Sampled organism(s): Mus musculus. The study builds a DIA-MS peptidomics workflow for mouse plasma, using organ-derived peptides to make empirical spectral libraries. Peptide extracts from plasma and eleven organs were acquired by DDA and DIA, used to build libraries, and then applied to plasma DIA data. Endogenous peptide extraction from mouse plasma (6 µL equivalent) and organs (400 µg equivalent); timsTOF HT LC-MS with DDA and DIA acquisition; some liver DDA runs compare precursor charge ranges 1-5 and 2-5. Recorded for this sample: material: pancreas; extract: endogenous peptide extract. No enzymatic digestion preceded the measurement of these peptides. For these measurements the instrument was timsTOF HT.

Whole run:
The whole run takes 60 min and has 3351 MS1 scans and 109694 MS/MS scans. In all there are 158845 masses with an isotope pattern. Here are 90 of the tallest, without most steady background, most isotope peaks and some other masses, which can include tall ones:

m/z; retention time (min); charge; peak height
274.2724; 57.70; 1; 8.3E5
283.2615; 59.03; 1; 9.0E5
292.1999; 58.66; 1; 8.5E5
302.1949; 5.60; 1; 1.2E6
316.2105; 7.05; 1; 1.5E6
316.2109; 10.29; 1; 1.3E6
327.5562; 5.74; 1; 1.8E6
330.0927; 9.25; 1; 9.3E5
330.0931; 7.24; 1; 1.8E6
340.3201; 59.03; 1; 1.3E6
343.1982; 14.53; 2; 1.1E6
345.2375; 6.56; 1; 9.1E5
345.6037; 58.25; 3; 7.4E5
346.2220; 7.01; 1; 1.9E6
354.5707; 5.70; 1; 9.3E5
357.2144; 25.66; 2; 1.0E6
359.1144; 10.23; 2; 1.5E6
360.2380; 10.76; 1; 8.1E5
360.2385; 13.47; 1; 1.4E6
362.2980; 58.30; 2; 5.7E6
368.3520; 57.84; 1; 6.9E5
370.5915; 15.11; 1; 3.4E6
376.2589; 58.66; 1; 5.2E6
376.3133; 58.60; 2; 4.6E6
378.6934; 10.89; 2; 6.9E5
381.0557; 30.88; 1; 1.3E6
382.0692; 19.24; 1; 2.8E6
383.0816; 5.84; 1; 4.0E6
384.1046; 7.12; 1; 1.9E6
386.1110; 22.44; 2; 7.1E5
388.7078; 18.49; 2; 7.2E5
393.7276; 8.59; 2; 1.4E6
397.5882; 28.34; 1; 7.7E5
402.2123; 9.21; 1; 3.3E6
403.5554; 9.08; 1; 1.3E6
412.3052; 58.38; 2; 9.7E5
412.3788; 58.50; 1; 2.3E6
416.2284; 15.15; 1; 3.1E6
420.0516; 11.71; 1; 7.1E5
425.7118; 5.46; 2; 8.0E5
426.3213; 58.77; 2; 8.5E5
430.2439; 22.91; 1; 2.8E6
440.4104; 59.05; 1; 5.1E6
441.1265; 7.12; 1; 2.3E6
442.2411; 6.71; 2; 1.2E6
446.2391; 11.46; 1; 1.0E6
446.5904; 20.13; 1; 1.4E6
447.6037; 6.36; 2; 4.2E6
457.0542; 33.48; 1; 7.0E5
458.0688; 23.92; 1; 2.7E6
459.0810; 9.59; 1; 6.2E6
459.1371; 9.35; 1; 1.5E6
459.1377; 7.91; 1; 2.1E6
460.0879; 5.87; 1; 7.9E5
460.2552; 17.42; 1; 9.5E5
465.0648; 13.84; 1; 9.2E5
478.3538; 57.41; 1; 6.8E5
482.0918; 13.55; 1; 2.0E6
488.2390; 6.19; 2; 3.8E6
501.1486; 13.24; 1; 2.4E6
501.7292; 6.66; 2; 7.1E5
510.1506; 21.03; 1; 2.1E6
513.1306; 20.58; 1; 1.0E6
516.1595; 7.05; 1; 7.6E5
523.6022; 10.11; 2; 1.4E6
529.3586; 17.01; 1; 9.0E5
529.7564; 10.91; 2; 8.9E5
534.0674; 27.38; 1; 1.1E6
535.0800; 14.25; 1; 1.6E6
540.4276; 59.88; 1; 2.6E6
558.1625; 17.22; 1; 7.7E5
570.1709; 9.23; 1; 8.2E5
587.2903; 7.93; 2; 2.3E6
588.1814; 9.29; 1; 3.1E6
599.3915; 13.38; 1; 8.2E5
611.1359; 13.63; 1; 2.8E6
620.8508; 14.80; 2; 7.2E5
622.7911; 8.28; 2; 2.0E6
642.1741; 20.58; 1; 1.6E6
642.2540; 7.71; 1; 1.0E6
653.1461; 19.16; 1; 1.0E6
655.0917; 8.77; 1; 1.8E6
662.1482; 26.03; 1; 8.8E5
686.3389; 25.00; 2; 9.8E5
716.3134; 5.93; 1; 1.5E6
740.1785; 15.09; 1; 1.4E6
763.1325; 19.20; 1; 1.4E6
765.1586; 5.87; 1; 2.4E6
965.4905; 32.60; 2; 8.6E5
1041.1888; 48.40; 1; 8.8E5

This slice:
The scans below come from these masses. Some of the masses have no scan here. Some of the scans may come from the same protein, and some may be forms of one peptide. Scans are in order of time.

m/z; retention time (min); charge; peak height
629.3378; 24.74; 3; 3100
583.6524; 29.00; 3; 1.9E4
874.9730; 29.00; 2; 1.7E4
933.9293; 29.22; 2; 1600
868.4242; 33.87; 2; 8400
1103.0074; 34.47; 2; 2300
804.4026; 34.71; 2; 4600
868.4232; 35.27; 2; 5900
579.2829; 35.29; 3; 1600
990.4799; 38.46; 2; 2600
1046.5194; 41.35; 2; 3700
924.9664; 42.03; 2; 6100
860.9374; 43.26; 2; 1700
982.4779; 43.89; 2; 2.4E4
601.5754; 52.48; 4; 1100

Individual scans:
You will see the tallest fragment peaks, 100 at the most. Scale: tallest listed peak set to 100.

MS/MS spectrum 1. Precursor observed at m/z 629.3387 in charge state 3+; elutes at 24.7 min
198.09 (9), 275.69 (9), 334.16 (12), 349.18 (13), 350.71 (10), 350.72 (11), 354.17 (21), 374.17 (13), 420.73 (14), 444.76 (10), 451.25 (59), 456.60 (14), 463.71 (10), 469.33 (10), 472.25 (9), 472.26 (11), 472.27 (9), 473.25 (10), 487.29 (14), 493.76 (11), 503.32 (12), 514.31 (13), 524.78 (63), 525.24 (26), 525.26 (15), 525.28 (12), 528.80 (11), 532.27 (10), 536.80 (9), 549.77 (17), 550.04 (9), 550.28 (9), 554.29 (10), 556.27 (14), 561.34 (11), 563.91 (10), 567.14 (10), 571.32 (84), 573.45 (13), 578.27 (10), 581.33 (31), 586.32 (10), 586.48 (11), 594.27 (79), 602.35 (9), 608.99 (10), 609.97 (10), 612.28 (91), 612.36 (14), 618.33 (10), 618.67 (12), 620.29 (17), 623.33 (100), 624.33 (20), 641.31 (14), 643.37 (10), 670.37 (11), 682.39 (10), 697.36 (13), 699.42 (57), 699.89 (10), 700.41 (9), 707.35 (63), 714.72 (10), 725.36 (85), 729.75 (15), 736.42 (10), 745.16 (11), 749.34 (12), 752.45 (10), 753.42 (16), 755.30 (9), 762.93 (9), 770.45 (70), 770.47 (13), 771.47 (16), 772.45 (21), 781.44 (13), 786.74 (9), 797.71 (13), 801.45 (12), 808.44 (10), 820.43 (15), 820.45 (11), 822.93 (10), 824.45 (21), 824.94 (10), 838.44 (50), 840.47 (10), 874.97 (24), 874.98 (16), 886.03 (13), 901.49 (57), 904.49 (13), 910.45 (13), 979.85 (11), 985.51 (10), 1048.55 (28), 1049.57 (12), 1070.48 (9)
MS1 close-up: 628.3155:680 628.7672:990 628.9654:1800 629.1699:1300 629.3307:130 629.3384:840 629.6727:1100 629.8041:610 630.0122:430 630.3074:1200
Top candidate: HTSAQSILFMAKVNNPK
Certainty: 0.99
From: Serine protease inhibitor A3K (Serpina3k, P07759)
Annotation:
m/z 472.25: y4
m/z 571.32: y5
m/z 699.42: y6
m/z 770.45: y7
m/z 901.49: y8
m/z 451.25: y8++
m/z 1048.55: y9
m/z 524.78: y9++
m/z 581.33: y10++
m/z 824.45: y15++
m/z 874.97: y16++
m/z 525.24: b5
m/z 612.28: b6
m/z 725.36: b7
m/z 838.44: b8
m/z 985.51: b9
m/z 554.29: y5-NH3
m/z 682.39: y6-NH3
m/z 753.42: y7-NH3
m/z 736.42: y13-H2O++
m/z 594.27: b6-H2O
m/z 707.35: b7-H2O
m/z 354.17: b7-H2O++
m/z 820.43: b8-H2O
m/z 549.77: b10-H2O++
m/z 697.36: a7
m/z 623.33: precursor-H2O+++
m/z 374.17: int SAQS

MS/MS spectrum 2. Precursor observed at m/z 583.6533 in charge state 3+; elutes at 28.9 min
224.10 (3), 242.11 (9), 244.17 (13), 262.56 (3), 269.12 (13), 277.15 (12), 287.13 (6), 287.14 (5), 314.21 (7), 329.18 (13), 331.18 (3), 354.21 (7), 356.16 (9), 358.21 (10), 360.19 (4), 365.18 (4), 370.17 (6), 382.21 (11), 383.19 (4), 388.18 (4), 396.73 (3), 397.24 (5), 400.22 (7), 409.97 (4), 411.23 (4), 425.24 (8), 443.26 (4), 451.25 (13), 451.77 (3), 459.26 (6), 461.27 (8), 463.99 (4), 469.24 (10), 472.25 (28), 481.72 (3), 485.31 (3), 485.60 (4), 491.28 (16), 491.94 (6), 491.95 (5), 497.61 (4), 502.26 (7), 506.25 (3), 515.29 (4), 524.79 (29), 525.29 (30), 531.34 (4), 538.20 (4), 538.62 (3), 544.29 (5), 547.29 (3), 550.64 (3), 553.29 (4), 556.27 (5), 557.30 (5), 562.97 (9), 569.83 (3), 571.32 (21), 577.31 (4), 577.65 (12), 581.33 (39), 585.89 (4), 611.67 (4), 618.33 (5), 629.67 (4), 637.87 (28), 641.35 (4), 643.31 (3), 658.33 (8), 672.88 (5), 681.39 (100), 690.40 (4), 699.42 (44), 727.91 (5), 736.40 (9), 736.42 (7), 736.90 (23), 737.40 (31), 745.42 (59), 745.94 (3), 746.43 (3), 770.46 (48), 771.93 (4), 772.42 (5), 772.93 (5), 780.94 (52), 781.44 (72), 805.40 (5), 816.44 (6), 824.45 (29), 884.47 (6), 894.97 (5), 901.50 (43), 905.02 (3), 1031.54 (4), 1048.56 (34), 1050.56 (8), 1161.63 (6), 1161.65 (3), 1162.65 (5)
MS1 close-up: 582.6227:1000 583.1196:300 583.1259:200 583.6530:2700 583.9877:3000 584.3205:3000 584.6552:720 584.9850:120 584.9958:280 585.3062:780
Against scan 1, the neutral mass is about 137.06 Da lighter. Shared peaks include scan 1's y6, y7, y8, y8++, y9, y9++, y10++ and y15++. Shifted by that mass: that scan's b5 to 388.18 (b4 here).
Top candidate: TSAQSILFMAKVNNPK
Certainty: 0.99
From: Serine protease inhibitor A3K (Serpina3k, P07759)
Annotation:
m/z 244.17: y2
m/z 358.21: y3
m/z 472.25: y4
m/z 571.32: y5
m/z 699.42: y6
m/z 770.46: y7
m/z 901.50: y8
m/z 451.25: y8++
m/z 1048.56: y9
m/z 524.79: y9++
m/z 1161.65: y10
m/z 581.33: y10++
m/z 637.87: y11++
m/z 681.39: y12++
m/z 745.42: y13++
m/z 780.94: y14++
m/z 824.45: y15++
m/z 388.18: b4
m/z 884.47: y8-NH3
m/z 1031.54: y9-NH3
m/z 672.88: y12-NH3++
m/z 736.40: y13-H2O++
m/z 736.90: y13-NH3++
m/z 771.93: y14-H2O++
m/z 772.42: y14-NH3++
m/z 242.11: b3-H2O
m/z 370.17: b4-H2O
m/z 577.65: precursor-H2O+++
m/z 329.18: int QSI
m/z 400.22: int AQSI
m/z 525.29: y9++ 13C
m/z 737.40: y13-NH3++ 13C
m/z 781.44: y14++ 13C
m/z 1162.65: y10 13C

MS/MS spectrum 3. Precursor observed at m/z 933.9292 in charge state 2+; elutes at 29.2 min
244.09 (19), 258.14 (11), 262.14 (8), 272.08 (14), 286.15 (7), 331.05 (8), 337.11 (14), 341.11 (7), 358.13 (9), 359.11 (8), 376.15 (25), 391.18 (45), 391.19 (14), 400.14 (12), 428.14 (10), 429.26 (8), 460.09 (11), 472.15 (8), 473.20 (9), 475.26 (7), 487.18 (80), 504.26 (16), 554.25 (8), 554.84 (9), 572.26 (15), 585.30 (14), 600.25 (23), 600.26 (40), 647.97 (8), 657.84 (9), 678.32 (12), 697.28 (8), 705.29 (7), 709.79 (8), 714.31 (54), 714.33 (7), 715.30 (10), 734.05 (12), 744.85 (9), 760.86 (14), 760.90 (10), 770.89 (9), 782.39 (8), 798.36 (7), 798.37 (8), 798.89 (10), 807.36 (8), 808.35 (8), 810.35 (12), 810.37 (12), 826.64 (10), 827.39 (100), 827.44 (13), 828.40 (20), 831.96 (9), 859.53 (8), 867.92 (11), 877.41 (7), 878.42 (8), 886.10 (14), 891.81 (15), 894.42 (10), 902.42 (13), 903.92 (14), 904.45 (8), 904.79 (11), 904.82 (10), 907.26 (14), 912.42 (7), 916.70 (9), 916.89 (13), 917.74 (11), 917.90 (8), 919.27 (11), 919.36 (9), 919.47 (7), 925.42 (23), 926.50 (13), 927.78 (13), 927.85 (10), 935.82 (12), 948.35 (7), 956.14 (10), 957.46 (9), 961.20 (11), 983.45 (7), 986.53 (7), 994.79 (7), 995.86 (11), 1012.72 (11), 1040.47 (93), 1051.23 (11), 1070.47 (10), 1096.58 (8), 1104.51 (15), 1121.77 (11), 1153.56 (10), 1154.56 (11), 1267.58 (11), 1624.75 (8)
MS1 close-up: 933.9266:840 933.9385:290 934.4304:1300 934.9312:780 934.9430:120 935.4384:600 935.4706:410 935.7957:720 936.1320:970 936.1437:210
Top candidate: DQDQINIGNAM[Oxidation]FIEKD
Certainty: 0.99
From: Serine protease inhibitor A3K (Serpina3k, P07759) (or a close relative)
Annotation:
m/z 262.14: y2
m/z 391.18: y3
m/z 504.26: y4
m/z 798.37: y6
m/z 983.45: y8
m/z 1040.47: y9
m/z 1153.56: y10
m/z 1267.58: y11
m/z 244.09: b2
m/z 359.11: b3
m/z 487.18: b4
m/z 600.26: b5
m/z 714.31: b6
m/z 827.39: b7
m/z 867.92: y15-NH3++
m/z 341.11: b3-H2O
m/z 697.28: b6-NH3
m/z 810.37: b7-NH3
m/z 572.26: a5
m/z 925.42: precursor-NH3++
m/z 1154.56: y10 13C

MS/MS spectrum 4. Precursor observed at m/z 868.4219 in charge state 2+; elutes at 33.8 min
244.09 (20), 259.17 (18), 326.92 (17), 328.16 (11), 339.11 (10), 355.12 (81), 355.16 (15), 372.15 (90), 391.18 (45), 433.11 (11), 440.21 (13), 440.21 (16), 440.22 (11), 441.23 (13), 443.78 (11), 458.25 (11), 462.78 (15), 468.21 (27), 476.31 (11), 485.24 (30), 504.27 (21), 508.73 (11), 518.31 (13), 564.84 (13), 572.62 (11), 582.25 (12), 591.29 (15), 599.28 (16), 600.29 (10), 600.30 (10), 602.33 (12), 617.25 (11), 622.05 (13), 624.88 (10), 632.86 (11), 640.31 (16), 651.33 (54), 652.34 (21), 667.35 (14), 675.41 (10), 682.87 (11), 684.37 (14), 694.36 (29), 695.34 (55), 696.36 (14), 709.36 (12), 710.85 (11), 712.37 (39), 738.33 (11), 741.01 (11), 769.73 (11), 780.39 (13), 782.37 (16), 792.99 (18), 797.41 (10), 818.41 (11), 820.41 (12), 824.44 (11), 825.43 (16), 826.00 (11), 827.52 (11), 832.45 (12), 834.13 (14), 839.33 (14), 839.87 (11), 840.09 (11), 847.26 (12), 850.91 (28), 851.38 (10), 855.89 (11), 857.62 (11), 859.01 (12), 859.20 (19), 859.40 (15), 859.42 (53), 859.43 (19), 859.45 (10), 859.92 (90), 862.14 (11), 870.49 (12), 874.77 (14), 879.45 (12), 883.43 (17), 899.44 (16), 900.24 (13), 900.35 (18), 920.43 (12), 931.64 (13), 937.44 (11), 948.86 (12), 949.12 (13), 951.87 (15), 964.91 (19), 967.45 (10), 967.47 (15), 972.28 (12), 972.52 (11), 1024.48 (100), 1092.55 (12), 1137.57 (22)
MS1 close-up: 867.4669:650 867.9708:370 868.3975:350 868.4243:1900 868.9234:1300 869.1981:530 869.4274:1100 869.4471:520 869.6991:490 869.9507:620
Top candidate: QDQINIGNAMFIEKD
Certainty: 0.98
From: Serine protease inhibitor A3K (Serpina3k, P07759) (or a close relative)
Annotation:
m/z 391.18: y3
m/z 504.27: y4
m/z 651.33: y5
m/z 967.45: y8
m/z 1024.48: y9
m/z 1137.57: y10
m/z 244.09: b2
m/z 372.15: b3
m/z 485.24: b4
m/z 599.28: b5
m/z 712.37: b6
m/z 883.43: b8
m/z 355.12: b3-NH3
m/z 468.21: b4-NH3
m/z 582.25: b5-NH3
m/z 694.36: b6-H2O
m/z 695.34: b6-NH3
m/z 937.44: b9-NH3
m/z 684.37: a6
m/z 859.42: precursor-H2O++
m/z 859.92: precursor-H2O++ 13C

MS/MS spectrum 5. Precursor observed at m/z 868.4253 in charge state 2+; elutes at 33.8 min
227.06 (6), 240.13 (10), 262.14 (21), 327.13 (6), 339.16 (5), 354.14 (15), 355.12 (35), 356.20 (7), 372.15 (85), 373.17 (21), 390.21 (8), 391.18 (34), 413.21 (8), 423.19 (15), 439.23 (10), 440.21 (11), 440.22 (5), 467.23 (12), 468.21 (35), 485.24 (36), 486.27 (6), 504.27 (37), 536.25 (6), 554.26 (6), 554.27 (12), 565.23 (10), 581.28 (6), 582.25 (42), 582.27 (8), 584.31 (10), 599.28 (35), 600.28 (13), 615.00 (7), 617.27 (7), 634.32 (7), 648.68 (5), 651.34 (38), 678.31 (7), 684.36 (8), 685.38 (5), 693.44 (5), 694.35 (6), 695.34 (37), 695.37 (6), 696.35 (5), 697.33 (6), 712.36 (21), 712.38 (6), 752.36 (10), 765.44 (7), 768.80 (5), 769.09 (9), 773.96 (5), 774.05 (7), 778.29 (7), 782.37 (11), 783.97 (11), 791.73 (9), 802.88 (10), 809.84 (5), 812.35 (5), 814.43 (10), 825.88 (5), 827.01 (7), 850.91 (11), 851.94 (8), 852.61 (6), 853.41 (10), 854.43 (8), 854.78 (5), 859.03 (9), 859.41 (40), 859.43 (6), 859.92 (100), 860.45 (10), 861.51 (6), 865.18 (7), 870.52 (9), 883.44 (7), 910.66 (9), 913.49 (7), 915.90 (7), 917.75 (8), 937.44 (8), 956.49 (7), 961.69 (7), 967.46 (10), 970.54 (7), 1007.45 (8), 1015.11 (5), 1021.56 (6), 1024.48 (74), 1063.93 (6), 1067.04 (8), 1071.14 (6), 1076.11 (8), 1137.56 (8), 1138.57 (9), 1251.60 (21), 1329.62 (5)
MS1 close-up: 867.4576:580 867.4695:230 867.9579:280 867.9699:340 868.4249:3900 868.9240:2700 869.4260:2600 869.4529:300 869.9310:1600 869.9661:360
Same precursor as scan 4 and at about the same time. Recurring here: scan 4's b6, b8, y3, y4, y5, y8, y9 and y10.
Top candidate: QDQINIGNAMFIEKD
Certainty: 0.99
From: Serine protease inhibitor A3K (Serpina3k, P07759) (or a close relative)
Annotation:
m/z 262.14: y2
m/z 391.18: y3
m/z 504.27: y4
m/z 651.34: y5
m/z 782.37: y6
m/z 853.41: y7
m/z 967.46: y8
m/z 1024.48: y9
m/z 1137.56: y10
m/z 1251.60: y11
m/z 372.15: b3
m/z 485.24: b4
m/z 599.28: b5
m/z 712.36: b6
m/z 883.44: b8
m/z 373.17: y3-H2O
m/z 1007.45: y9-NH3
m/z 227.06: b2-NH3
m/z 354.14: b3-H2O
m/z 355.12: b3-NH3
m/z 467.23: b4-H2O
m/z 468.21: b4-NH3
m/z 581.28: b5-H2O
m/z 582.25: b5-NH3
m/z 694.35: b6-H2O
m/z 695.34: b6-NH3
m/z 752.36: b7-NH3
m/z 937.44: b9-NH3
m/z 859.41: precursor-H2O++
m/z 859.92: precursor-NH3++
m/z 1138.57: y10 13C

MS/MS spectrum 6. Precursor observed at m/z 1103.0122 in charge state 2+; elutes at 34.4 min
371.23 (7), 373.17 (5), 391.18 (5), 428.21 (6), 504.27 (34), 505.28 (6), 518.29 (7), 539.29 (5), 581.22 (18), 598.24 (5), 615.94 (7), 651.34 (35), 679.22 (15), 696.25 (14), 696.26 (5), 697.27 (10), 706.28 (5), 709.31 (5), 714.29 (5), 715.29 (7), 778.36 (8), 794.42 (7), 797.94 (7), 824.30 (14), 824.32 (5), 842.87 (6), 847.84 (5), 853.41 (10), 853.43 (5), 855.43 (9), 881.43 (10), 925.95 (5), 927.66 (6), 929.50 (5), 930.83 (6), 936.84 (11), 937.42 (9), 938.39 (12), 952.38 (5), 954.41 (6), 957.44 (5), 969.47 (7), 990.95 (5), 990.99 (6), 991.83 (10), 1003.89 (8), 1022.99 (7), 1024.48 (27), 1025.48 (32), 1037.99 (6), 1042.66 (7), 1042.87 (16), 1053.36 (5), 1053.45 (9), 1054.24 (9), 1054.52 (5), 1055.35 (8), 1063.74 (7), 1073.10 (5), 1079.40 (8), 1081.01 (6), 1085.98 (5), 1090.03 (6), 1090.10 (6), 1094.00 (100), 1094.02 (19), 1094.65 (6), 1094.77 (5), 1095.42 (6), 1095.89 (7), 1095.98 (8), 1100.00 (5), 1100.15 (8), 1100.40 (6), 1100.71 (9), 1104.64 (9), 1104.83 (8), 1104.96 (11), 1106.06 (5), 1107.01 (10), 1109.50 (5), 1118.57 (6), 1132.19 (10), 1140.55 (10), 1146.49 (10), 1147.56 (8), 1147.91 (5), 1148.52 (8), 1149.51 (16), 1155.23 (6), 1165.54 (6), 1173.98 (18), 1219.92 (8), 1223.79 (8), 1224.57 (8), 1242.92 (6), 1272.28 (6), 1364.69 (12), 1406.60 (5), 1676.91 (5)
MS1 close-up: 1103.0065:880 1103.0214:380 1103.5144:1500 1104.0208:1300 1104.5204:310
Against scan 5, the neutral mass is about 469.17 Da heavier. Recurring here: that scan's y3, y4, y5, y7 and y9. Shifted by that mass: that scan's b4 to 954.41 (b8 here).
Top candidate: QPEDQDQINIGNAMFIEKD
Certainty: 0.99
From: Serine protease inhibitor A3K (Serpina3k, P07759) (or a close relative)
Annotation:
m/z 391.18: y3
m/z 504.27: y4
m/z 651.34: y5
m/z 853.41: y7
m/z 1024.48: y9
m/z 1364.69: y12
m/z 925.95: y16++
m/z 598.24: b5
m/z 954.41: b8
m/z 373.17: y3-H2O
m/z 581.22: b5-NH3
m/z 696.25: b6-NH3
m/z 824.30: b7-NH3
m/z 1406.60: b13-NH3
m/z 1094.00: precursor-H2O++
m/z 371.23: int IEK
m/z 1025.48: y9 13C

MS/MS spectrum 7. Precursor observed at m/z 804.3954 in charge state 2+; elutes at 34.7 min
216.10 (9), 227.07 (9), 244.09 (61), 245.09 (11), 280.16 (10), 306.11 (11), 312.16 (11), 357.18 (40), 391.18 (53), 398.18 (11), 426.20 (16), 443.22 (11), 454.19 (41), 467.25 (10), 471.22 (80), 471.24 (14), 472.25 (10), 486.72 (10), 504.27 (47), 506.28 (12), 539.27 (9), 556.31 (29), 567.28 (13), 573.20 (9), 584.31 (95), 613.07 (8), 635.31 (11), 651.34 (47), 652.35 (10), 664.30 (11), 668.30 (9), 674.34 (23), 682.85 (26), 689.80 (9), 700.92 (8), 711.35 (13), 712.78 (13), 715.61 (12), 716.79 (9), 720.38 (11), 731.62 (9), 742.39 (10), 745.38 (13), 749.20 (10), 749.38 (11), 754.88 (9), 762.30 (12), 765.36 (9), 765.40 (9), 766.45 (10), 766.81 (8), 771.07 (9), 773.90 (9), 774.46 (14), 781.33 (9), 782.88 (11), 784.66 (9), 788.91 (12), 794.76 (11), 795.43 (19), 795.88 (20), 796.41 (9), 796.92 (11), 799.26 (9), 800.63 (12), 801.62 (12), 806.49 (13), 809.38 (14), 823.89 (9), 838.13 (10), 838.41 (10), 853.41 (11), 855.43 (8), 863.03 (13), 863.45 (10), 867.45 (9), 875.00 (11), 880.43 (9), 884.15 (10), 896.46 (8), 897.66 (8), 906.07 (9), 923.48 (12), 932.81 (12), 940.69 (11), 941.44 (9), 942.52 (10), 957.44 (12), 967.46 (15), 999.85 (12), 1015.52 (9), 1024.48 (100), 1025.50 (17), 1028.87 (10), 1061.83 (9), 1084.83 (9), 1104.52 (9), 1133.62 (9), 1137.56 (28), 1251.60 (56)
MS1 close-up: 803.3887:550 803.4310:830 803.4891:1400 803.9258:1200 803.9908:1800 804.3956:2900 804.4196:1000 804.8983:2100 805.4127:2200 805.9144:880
Compared with scan 4, the neutral mass is about 128.05 Da lighter. The peaks in common include scan 4's y3, y4, y5, y8, y9 and y10. Shifted by that mass: that scan's b3 to 244.09 (b2 here), b4 to 357.18 (b3 here), b5 to 471.22 (b4 here), b6 to 584.31 (b5 here).
Top candidate: DQINIGNAMFIEKD
Certainty: 0.99
From: Serine protease inhibitor A3K (Serpina3k, P07759) (or a close relative)
Annotation:
m/z 391.18: y3
m/z 504.27: y4
m/z 651.34: y5
m/z 853.41: y7
m/z 967.46: y8
m/z 1024.48: y9
m/z 1137.56: y10
m/z 1251.60: y11
m/z 682.85: y12++
m/z 244.09: b2
m/z 357.18: b3
m/z 471.22: b4
m/z 584.31: b5
m/z 957.44: b9
m/z 1104.52: b10
m/z 674.34: y12-NH3++
m/z 227.07: b2-NH3
m/z 454.19: b4-NH3
m/z 567.28: b5-NH3
m/z 809.38: b8-NH3
m/z 216.10: a2
m/z 556.31: a5
m/z 795.88: precursor-NH3++

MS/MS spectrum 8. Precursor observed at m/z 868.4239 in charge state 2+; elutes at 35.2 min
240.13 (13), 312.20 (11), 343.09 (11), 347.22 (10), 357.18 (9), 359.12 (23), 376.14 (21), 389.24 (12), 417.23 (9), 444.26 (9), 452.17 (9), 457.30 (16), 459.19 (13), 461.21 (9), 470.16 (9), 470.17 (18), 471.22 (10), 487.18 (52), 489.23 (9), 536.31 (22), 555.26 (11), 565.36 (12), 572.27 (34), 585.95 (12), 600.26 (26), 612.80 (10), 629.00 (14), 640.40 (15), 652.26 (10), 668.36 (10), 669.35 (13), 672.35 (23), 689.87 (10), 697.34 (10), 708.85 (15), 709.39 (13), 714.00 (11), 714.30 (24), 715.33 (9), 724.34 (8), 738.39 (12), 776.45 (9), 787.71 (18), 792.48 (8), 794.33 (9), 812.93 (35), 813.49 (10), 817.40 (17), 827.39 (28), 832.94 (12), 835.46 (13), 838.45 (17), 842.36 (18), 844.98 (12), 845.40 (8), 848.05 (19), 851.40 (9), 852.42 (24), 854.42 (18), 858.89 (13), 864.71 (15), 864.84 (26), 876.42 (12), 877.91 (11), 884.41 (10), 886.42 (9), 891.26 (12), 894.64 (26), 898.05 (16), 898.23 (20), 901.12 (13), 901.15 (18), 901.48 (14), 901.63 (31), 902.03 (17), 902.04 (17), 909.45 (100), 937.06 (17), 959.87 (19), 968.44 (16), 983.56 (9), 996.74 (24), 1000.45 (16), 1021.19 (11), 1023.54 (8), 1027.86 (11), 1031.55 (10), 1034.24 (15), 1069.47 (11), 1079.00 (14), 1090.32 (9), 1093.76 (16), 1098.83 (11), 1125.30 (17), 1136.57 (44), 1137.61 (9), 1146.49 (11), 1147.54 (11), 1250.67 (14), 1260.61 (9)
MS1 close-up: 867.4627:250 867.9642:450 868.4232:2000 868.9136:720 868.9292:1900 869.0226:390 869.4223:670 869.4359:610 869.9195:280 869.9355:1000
Against scan 3, the neutral mass is about 131.01 Da lighter. The peaks in common include scan 3's b3, b4, b5, b6 and b7. Shifted by that mass: that scan's y8 to 852.42 (y7 here), y9 to 909.45 (y8 here), y11 to 1136.57 (y10 here).
Top candidate: DQDQINIGNAMFIEK
Certainty: 0.99
From: Serine protease inhibitor A3K (Serpina3k, P07759) (or a close relative)
Annotation:
m/z 389.24: y3
m/z 536.31: y4
m/z 738.39: y6
m/z 852.42: y7
m/z 909.45: y8
m/z 1136.57: y10
m/z 359.12: b3
m/z 487.18: b4
m/z 600.26: b5
m/z 714.30: b6
m/z 827.39: b7
m/z 884.41: b8
m/z 1069.47: b10
m/z 572.27: a5
m/z 357.18: int DQI

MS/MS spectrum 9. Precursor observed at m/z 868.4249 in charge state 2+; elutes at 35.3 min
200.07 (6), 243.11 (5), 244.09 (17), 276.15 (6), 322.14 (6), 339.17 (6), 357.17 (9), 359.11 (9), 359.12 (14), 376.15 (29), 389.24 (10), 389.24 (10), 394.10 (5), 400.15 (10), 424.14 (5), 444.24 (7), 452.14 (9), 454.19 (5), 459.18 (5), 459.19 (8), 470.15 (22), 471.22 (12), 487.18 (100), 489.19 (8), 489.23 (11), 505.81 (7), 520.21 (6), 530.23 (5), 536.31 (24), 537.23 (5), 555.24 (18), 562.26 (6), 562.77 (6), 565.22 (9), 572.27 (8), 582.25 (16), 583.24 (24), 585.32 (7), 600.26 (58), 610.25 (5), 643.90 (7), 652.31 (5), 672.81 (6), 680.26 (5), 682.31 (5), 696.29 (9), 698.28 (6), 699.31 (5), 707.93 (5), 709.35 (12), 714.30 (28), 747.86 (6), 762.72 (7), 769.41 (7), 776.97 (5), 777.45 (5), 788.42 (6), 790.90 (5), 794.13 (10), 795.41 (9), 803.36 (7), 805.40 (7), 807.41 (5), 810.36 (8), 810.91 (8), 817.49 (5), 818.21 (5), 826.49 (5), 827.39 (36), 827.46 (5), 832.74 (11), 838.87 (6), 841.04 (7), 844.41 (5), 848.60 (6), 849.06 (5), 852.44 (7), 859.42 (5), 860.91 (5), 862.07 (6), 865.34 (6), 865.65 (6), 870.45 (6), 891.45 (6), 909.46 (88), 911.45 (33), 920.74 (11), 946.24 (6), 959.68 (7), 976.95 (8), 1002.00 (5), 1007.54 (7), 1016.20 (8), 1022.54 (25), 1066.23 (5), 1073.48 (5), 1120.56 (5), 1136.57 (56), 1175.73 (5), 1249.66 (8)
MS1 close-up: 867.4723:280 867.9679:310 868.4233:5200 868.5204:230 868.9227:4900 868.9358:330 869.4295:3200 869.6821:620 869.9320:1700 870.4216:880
Same precursor as scan 8 and at about the same time. Shared peaks include scan 8's b5, b6, b7, y3, y4, y7, y8 and y10.
Top candidate: DQDQINIGNAMFIEK
Certainty: 0.99
From: Serine protease inhibitor A3K (Serpina3k, P07759) (or a close relative)
Annotation:
m/z 276.15: y2
m/z 389.24: y3
m/z 536.31: y4
m/z 852.44: y7
m/z 909.46: y8
m/z 1022.54: y9
m/z 1136.57: y10
m/z 1249.66: y11
m/z 810.91: y14++
m/z 244.09: b2
m/z 359.12: b3
m/z 487.18: b4
m/z 600.26: b5
m/z 714.30: b6
m/z 827.39: b7
m/z 891.45: y8-H2O
m/z 470.15: b4-NH3
m/z 582.25: b5-H2O
m/z 583.24: b5-NH3
m/z 696.29: b6-H2O
m/z 810.36: b7-NH3
m/z 459.19: a4
m/z 572.27: a5
m/z 859.42: precursor-H2O++
m/z 471.22: int DQIN

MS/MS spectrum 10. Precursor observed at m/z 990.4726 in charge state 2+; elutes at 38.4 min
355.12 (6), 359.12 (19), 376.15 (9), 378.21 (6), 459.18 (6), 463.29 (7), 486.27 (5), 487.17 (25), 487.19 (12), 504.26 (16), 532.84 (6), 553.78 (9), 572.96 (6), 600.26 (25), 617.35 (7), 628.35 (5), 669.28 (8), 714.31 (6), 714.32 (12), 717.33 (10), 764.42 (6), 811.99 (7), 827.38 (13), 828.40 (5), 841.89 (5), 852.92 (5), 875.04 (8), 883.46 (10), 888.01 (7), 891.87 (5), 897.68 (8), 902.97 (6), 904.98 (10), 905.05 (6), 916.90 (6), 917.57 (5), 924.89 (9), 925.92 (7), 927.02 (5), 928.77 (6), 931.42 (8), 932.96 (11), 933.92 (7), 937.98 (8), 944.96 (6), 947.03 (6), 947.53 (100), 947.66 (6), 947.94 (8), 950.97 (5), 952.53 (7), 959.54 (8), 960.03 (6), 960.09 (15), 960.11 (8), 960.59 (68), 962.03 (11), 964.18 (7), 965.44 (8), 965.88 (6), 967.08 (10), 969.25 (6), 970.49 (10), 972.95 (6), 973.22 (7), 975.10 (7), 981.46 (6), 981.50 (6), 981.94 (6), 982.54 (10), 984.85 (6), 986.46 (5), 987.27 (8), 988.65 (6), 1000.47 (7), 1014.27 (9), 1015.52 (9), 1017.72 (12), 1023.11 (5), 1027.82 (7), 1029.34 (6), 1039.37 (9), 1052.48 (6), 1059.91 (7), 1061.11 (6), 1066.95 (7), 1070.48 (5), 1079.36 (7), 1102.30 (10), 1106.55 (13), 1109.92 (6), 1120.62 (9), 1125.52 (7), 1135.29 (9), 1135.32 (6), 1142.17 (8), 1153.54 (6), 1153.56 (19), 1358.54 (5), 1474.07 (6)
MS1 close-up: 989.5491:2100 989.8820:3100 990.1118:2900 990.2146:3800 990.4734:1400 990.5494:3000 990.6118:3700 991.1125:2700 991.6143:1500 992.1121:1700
Compared with scan 3, this peptide measures about 113.09 Da heavier. Shared peaks include scan 3's b3, b4, b5, b6 and b7. Moved by the same mass: scan 3's y3 to 504.26 (y4 here), y4 to 617.35 (y5 here), y9 to 1153.56 (y10 here).
Top candidate: DQDQINIGNAM[Oxidation]FIEKDL
Certainty: 0.99
From: Serine protease inhibitor A3K (Serpina3k, P07759) (or a close relative)
Annotation:
m/z 504.26: y4
m/z 617.35: y5
m/z 764.42: y6
m/z 1153.56: y10
m/z 932.96: y16++
m/z 359.12: b3
m/z 487.17: b4
m/z 600.26: b5
m/z 714.31: b6
m/z 827.38: b7
m/z 486.27: y4-H2O
m/z 1052.48: b10-NH3
m/z 981.46: precursor-H2O++
m/z 981.94: precursor-NH3++

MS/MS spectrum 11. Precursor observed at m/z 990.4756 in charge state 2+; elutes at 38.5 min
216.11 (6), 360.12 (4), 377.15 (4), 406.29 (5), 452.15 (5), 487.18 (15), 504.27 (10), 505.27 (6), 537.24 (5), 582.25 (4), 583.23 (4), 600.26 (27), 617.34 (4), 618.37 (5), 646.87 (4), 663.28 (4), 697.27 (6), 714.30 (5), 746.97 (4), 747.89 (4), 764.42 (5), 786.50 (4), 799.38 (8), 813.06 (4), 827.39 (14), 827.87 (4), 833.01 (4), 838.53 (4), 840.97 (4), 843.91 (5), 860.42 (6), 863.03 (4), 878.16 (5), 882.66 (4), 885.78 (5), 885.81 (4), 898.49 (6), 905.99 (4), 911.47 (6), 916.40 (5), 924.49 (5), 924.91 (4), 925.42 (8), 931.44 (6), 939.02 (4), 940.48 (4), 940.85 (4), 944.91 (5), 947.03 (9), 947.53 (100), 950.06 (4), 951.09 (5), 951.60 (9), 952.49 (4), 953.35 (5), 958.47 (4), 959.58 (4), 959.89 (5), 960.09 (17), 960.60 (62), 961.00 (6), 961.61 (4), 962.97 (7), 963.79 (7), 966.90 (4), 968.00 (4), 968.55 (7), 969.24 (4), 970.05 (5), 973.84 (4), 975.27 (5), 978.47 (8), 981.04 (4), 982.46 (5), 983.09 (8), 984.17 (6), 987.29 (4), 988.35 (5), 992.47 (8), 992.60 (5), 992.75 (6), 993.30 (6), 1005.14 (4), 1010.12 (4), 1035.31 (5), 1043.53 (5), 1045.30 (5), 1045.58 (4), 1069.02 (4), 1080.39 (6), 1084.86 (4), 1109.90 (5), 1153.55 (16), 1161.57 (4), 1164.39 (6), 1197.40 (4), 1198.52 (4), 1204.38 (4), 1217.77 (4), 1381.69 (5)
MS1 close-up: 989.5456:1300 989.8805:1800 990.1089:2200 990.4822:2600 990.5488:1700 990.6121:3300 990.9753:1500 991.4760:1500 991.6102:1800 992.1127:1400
The same precursor as scan 10 and at about the same time. Recurring here: that scan's b4, b5, b6, b7, y4, y5, y6 and y10.
Top candidate: DQDQINIGNAM[Oxidation]FIEKDL
Certainty: 0.99
From: Serine protease inhibitor A3K (Serpina3k, P07759) (or a close relative)
Annotation:
m/z 504.27: y4
m/z 617.34: y5
m/z 764.42: y6
m/z 911.47: y7
m/z 1153.55: y10
m/z 487.18: b4
m/z 600.26: b5
m/z 714.30: b6
m/z 827.39: b7
m/z 924.91: b16++
m/z 860.42: y15-NH3++
m/z 582.25: b5-H2O
m/z 583.23: b5-NH3
m/z 697.27: b6-NH3
m/z 1198.52: b11-H2O
m/z 916.40: b16-NH3++
m/z 958.47: precursor-CH4SO++
m/z 925.42: b16++ 13C

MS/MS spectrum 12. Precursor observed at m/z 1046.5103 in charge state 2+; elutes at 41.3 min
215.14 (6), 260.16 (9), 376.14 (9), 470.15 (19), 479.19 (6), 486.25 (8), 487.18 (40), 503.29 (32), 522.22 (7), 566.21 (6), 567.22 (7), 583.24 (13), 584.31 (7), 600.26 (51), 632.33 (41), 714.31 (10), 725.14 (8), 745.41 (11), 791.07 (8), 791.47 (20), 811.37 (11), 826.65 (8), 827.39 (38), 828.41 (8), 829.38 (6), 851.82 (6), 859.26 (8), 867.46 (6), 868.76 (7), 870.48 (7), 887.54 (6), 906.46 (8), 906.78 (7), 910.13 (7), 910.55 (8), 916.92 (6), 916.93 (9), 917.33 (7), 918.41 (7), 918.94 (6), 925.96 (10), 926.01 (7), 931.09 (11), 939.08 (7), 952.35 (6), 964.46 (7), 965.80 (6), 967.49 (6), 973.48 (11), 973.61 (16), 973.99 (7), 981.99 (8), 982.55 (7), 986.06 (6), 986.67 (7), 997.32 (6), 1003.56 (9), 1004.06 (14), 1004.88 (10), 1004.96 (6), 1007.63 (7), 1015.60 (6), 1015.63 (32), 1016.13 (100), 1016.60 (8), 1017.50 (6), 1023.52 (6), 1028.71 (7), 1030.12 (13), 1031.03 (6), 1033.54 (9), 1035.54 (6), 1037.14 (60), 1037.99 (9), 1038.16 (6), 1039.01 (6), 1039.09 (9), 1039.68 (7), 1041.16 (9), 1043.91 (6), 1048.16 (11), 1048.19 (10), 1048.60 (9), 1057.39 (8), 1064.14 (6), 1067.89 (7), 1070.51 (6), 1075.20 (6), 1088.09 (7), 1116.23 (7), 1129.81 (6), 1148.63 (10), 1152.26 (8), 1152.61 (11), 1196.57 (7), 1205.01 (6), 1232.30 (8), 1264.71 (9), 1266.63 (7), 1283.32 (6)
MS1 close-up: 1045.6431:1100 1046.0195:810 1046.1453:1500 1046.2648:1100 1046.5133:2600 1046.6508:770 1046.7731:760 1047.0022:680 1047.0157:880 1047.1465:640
Relative to scan 9, this peptide measures about 356.17 Da heavier. Recurring here: scan 9's b4, b5, b6 and b7. Shifted by that mass: scan 9's y2 to 632.33 (y5 here), y3 to 745.41 (y6 here).
Top candidate: DQDQINIGNAMFIEKDLQ
Certainty: 0.99
From: Serine protease inhibitor A3K (Serpina3k, P07759) (or a close relative)
Annotation:
m/z 260.16: y2
m/z 503.29: y4
m/z 632.33: y5
m/z 745.41: y6
m/z 1023.52: y8
m/z 867.46: y15++
m/z 487.18: b4
m/z 600.26: b5
m/z 714.31: b6
m/z 827.39: b7
m/z 916.93: b16++
m/z 973.48: b17++
m/z 486.25: y4-NH3
m/z 470.15: b4-NH3
m/z 583.24: b5-NH3
m/z 964.46: b17-H2O++
m/z 1037.99: precursor-NH3++

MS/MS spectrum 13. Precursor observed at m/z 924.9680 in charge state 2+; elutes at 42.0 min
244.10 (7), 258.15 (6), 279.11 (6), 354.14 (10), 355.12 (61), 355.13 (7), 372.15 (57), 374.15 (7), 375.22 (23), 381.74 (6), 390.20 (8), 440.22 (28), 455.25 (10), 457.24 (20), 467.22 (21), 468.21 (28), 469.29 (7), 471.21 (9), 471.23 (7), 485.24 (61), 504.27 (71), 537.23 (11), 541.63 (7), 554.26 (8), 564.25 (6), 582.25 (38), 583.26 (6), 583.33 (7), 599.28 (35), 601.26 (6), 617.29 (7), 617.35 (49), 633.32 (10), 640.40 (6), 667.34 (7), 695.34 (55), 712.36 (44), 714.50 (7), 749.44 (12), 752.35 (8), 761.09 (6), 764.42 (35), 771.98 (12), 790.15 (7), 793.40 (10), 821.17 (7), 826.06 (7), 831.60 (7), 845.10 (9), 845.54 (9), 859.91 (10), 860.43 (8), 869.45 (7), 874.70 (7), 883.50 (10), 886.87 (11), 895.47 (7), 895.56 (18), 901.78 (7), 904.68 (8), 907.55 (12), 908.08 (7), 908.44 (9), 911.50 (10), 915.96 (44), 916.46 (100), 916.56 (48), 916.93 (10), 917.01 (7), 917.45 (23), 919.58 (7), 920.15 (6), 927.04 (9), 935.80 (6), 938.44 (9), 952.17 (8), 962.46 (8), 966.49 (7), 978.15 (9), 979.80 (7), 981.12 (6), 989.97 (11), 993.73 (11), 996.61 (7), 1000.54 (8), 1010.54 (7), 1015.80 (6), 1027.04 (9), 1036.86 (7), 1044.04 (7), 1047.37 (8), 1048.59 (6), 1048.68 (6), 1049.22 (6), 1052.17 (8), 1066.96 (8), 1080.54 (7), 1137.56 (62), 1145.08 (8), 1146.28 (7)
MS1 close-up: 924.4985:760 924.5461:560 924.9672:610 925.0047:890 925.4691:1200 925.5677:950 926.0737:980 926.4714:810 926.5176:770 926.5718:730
Compared with scan 5, the neutral mass is about 113.09 Da heavier. Shared peaks include that scan's b3, b4, b5 and b6. Shifted by that mass: that scan's y2 to 375.22 (y3 here), y3 to 504.27 (y4 here), y4 to 617.35 (y5 here), y5 to 764.42 (y6 here), y6 to 895.47 (y7 here).
Top candidate: QDQINIGNAMFIEKDL
Certainty: 0.99
From: Serine protease inhibitor A3K (Serpina3k, P07759) (or a close relative)
Annotation:
m/z 375.22: y3
m/z 504.27: y4
m/z 617.35: y5
m/z 764.42: y6
m/z 895.47: y7
m/z 966.49: y8
m/z 1080.54: y9
m/z 1137.56: y10
m/z 244.10: b2
m/z 372.15: b3
m/z 485.24: b4
m/z 599.28: b5
m/z 712.36: b6
m/z 354.14: b3-H2O
m/z 355.12: b3-NH3
m/z 467.22: b4-H2O
m/z 468.21: b4-NH3
m/z 582.25: b5-NH3
m/z 695.34: b6-NH3
m/z 752.35: b7-NH3
m/z 793.40: b14-NH3++
m/z 457.24: a4
m/z 915.96: precursor-H2O++
m/z 916.46: precursor-NH3++

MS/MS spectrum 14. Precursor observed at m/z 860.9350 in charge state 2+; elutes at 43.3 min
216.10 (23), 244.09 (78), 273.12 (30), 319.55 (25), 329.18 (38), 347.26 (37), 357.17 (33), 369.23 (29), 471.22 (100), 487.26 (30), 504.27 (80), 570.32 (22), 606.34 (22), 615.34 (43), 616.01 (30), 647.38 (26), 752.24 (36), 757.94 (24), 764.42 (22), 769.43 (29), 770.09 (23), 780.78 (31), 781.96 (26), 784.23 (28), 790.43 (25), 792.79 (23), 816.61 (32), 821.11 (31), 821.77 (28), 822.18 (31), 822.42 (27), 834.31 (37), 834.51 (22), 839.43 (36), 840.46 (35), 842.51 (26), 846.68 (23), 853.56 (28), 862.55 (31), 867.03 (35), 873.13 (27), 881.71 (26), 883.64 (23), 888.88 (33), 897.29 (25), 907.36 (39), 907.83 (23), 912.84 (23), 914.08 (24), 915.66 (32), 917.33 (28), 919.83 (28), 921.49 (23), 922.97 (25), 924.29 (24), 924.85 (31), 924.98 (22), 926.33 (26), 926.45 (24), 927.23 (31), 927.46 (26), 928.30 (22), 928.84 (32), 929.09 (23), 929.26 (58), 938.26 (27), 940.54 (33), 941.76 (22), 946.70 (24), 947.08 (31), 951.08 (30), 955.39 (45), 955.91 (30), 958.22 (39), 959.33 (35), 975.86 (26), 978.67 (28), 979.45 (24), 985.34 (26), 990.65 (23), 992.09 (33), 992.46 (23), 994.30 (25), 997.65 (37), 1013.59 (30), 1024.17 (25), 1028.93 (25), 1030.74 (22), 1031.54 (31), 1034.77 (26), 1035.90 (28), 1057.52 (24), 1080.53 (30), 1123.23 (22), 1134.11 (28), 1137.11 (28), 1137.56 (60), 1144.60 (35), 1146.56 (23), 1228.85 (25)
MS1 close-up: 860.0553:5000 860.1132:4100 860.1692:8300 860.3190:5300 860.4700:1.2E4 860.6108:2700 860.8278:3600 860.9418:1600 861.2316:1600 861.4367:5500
Against scan 7, this peptide measures about 113.08 Da heavier. Shared peaks include that scan's b2, b3 and b4. Shifted by that mass: that scan's y3 to 504.27 (y4 here), y5 to 764.42 (y6 here), y8 to 1080.53 (y9 here), y9 to 1137.56 (y10 here).
Top candidate: DQINIGNAMFIEKDL
Certainty: 0.99
From: Serine protease inhibitor A3K (Serpina3k, P07759) (or a close relative)
Annotation:
m/z 504.27: y4
m/z 764.42: y6
m/z 1080.53: y9
m/z 1137.56: y10
m/z 244.09: b2
m/z 357.17: b3
m/z 471.22: b4
m/z 216.10: a2
m/z 329.18: a3

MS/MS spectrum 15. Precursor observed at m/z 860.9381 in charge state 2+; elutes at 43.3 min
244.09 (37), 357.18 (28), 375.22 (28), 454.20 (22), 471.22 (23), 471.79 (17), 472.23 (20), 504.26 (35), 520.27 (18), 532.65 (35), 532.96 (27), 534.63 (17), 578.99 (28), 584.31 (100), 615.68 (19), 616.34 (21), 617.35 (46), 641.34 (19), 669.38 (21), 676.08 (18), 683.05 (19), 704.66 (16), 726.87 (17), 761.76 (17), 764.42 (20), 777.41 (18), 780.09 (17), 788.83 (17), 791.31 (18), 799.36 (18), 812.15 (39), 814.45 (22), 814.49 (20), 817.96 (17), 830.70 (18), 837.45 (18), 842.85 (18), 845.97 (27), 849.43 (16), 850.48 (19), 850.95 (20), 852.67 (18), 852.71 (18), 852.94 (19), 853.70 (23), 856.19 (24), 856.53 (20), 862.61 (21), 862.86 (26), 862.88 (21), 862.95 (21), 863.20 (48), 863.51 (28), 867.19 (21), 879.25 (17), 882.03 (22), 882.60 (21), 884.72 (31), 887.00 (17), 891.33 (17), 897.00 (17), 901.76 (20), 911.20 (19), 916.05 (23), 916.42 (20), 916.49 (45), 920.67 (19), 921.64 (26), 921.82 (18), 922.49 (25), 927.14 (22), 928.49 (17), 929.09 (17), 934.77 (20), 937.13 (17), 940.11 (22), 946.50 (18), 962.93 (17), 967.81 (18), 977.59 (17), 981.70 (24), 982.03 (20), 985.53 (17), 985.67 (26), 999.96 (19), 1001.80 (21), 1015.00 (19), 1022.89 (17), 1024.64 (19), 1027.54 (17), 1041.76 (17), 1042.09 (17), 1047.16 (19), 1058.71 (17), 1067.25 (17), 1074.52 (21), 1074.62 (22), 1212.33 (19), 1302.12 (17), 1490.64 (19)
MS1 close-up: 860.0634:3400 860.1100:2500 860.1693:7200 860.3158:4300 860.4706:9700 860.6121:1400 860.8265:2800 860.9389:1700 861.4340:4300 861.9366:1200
Same precursor as scan 14 and at about the same time. Shared peaks include that scan's b2, b3, b4, y4 and y6.
Top candidate: DQINIGNAMFIEKDL
Certainty: 0.99
From: Serine protease inhibitor A3K (Serpina3k, P07759) (or a close relative)
Annotation:
m/z 375.22: y3
m/z 504.26: y4
m/z 617.35: y5
m/z 764.42: y6
m/z 244.09: b2
m/z 357.18: b3
m/z 471.22: b4
m/z 584.31: b5
m/z 454.20: b4-NH3

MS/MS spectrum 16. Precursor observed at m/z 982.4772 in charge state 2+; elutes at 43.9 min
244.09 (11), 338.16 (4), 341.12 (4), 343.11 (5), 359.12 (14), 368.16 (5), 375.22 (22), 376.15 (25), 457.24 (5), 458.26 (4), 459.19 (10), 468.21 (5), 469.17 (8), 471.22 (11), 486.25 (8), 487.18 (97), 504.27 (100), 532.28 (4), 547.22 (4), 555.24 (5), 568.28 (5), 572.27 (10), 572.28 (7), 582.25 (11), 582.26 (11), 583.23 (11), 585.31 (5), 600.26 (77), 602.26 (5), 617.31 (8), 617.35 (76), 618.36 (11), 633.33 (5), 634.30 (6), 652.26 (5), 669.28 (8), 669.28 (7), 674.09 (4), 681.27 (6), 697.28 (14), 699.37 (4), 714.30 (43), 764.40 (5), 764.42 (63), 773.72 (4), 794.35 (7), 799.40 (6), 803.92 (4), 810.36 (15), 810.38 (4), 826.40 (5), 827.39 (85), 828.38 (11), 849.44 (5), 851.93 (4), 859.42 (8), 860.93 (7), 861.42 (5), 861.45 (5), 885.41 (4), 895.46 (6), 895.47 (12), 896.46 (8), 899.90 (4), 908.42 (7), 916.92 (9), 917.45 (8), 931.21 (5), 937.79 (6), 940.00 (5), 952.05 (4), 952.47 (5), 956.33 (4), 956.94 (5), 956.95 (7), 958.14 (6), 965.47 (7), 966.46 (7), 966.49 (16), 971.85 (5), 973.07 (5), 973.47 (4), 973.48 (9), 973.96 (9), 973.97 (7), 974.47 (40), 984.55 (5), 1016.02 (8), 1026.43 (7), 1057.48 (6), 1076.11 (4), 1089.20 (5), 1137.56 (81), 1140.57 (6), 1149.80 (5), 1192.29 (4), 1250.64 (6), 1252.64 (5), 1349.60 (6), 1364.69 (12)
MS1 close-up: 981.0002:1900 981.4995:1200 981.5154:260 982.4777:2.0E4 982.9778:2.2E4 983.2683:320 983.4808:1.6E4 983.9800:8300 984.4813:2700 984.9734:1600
Relative to scan 10, the neutral mass is about 15.99 Da lighter. Recurring here: scan 10's b3, b4, b5, b6, b7, y4, y5 and y6. Shifted by that mass: that scan's y10 to 1137.56.
Top candidate: DQDQINIGNAMFIEKDL
Certainty: 0.99
From: Serine protease inhibitor A3K (Serpina3k, P07759) (or a close relative)
Annotation:
m/z 375.22: y3
m/z 504.27: y4
m/z 617.35: y5
m/z 764.42: y6
m/z 895.46: y7
m/z 966.49: y8
m/z 1137.56: y10
m/z 1250.64: y11
m/z 1364.69: y12
m/z 860.93: y15++
m/z 244.09: b2
m/z 359.12: b3
m/z 487.18: b4
m/z 600.26: b5
m/z 714.30: b6
m/z 827.39: b7
m/z 859.42: b15++
m/z 916.92: b16++
m/z 486.25: y4-H2O
m/z 617.31: y11-NH3++
m/z 851.93: y15-H2O++
m/z 469.17: b4-H2O
m/z 582.25: b5-H2O
m/z 583.23: b5-NH3
m/z 697.28: b6-NH3
m/z 810.36: b7-NH3
m/z 908.42: b16-NH3++
m/z 572.27: a5
m/z 973.47: precursor-H2O++
m/z 973.96: precursor-NH3++
m/z 471.22: int DQIN
m/z 973.97: precursor-H2O++ 13C

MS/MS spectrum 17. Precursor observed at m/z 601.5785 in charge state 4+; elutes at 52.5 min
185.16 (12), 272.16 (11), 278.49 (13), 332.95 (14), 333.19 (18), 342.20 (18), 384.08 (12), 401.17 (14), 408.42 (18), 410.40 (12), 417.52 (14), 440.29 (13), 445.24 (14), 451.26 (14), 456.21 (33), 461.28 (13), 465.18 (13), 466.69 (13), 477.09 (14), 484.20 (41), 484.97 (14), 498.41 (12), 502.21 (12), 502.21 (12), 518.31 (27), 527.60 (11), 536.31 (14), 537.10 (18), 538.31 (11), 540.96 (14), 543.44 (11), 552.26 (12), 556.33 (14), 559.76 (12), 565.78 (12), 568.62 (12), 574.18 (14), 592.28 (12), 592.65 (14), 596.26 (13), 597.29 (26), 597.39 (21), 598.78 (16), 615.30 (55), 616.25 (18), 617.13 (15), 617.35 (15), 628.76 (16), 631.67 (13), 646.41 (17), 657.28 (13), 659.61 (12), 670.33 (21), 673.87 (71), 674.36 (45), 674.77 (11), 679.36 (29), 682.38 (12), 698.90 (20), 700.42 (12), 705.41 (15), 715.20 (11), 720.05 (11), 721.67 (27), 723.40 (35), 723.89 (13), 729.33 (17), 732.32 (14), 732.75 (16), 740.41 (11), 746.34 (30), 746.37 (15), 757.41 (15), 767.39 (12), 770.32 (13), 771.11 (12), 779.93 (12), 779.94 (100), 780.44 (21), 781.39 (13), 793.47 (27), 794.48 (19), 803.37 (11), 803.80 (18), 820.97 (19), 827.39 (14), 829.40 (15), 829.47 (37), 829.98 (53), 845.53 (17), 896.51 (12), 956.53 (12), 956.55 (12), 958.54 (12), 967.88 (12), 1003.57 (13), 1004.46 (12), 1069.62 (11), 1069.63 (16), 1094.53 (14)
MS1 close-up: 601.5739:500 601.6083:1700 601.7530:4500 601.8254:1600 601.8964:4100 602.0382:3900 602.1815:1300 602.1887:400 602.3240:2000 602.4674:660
Top candidate: DERTLMVLVNYIYFKGKWK
Certainty: 0.99
From: Serine protease inhibitor A3K (Serpina3k, P07759)
Annotation:
m/z 333.19: y2
m/z 461.28: y3
m/z 518.31: y4
m/z 646.41: y5
m/z 793.47: y6
m/z 956.53: y7
m/z 1069.62: y8
m/z 673.87: y10++
m/z 723.40: y11++
m/z 779.94: y12++
m/z 829.47: y13++
m/z 401.17: b3
m/z 615.30: b5
m/z 746.34: b6
m/z 820.97: y13-NH3++
m/z 597.29: b5-H2O
m/z 729.33: b6-NH3
m/z 445.24: int TLMV
m/z 829.98: y13++ 13C

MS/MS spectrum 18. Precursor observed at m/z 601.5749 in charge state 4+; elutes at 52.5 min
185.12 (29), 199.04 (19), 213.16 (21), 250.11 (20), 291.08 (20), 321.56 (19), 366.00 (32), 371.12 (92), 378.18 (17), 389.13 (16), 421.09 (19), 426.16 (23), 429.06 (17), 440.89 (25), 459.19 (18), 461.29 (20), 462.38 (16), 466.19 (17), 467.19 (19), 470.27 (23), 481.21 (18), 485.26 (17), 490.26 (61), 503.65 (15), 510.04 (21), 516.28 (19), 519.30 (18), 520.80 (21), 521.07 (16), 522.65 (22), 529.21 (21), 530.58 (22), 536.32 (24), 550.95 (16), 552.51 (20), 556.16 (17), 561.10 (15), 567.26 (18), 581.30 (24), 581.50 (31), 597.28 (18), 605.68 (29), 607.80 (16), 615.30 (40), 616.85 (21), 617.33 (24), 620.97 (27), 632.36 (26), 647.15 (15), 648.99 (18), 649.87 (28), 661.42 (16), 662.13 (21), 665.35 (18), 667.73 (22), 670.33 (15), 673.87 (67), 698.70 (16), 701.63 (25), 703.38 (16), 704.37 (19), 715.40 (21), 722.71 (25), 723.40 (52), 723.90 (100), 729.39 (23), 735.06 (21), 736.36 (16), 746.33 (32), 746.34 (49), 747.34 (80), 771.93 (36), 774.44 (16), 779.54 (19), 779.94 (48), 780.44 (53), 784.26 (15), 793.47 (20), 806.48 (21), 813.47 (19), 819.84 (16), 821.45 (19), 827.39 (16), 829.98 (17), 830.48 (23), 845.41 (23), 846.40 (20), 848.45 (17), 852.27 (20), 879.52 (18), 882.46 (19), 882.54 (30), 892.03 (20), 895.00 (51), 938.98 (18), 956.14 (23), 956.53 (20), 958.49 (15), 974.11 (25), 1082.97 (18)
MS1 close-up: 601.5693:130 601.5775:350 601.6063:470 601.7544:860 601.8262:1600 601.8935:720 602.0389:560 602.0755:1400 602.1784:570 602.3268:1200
Same precursor as scan 17 and at about the same time. The peaks in common include that scan's b5, b6, y3, y6, y7, y10++, y11++ and y12++.
Top candidate: DERTLMVLVNYIYFKGKWK
Certainty: 0.90
From: Serine protease inhibitor A3K (Serpina3k, P07759)
Annotation:
m/z 461.29: y3
m/z 793.47: y6
m/z 956.53: y7
m/z 616.85: y9++
m/z 673.87: y10++
m/z 723.40: y11++
m/z 779.94: y12++
m/z 895.00: y14++
m/z 615.30: b5
m/z 746.34: b6
m/z 845.41: b7
m/z 958.49: b8
m/z 470.27: y7-NH3++
m/z 665.35: y10-NH3++
m/z 780.44: y12++ 13C

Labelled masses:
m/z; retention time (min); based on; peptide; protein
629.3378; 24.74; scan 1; HTSAQSILFMAKVNNPK; Serpina3k
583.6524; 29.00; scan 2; TSAQSILFMAKVNNPK; Serpina3k
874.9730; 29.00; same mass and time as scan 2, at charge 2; TSAQSILFMAKVNNPK; Serpina3k
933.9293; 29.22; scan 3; DQDQINIGNAM[Oxidation]FIEKD; Serpina3k (or a close relative)
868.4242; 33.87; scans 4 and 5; QDQINIGNAMFIEKD; Serpina3k (or a close relative)
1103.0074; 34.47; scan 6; QPEDQDQINIGNAMFIEKD; Serpina3k (or a close relative)
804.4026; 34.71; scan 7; DQINIGNAMFIEKD; Serpina3k (or a close relative)
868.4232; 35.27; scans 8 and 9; DQDQINIGNAMFIEK; Serpina3k (or a close relative)
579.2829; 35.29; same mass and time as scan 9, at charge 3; DQDQINIGNAMFIEK; Serpina3k (or a close relative)
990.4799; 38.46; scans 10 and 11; DQDQINIGNAM[Oxidation]FIEKDL; Serpina3k (or a close relative)
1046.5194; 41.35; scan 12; DQDQINIGNAMFIEKDLQ; Serpina3k (or a close relative)
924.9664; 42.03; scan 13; QDQINIGNAMFIEKDL; Serpina3k (or a close relative)
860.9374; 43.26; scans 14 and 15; DQINIGNAMFIEKDL; Serpina3k (or a close relative)
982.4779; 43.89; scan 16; DQDQINIGNAMFIEKDL; Serpina3k (or a close relative)
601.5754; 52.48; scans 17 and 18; DERTLMVLVNYIYFKGKWK; Serpina3k

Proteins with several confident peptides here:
- Scans 1, 2, 3, 4, 5, 6, 7, 8, 9, 10, 11, 12, 13, 14, 15, 16, 17 and 18: 12 peptides of Serine protease inhibitor A3K (Serpina3k, P07759). These scans cover residues 127-147, 199-217 and 402-418 of its 418 residues. 9 of the peptides could also come from a close relative.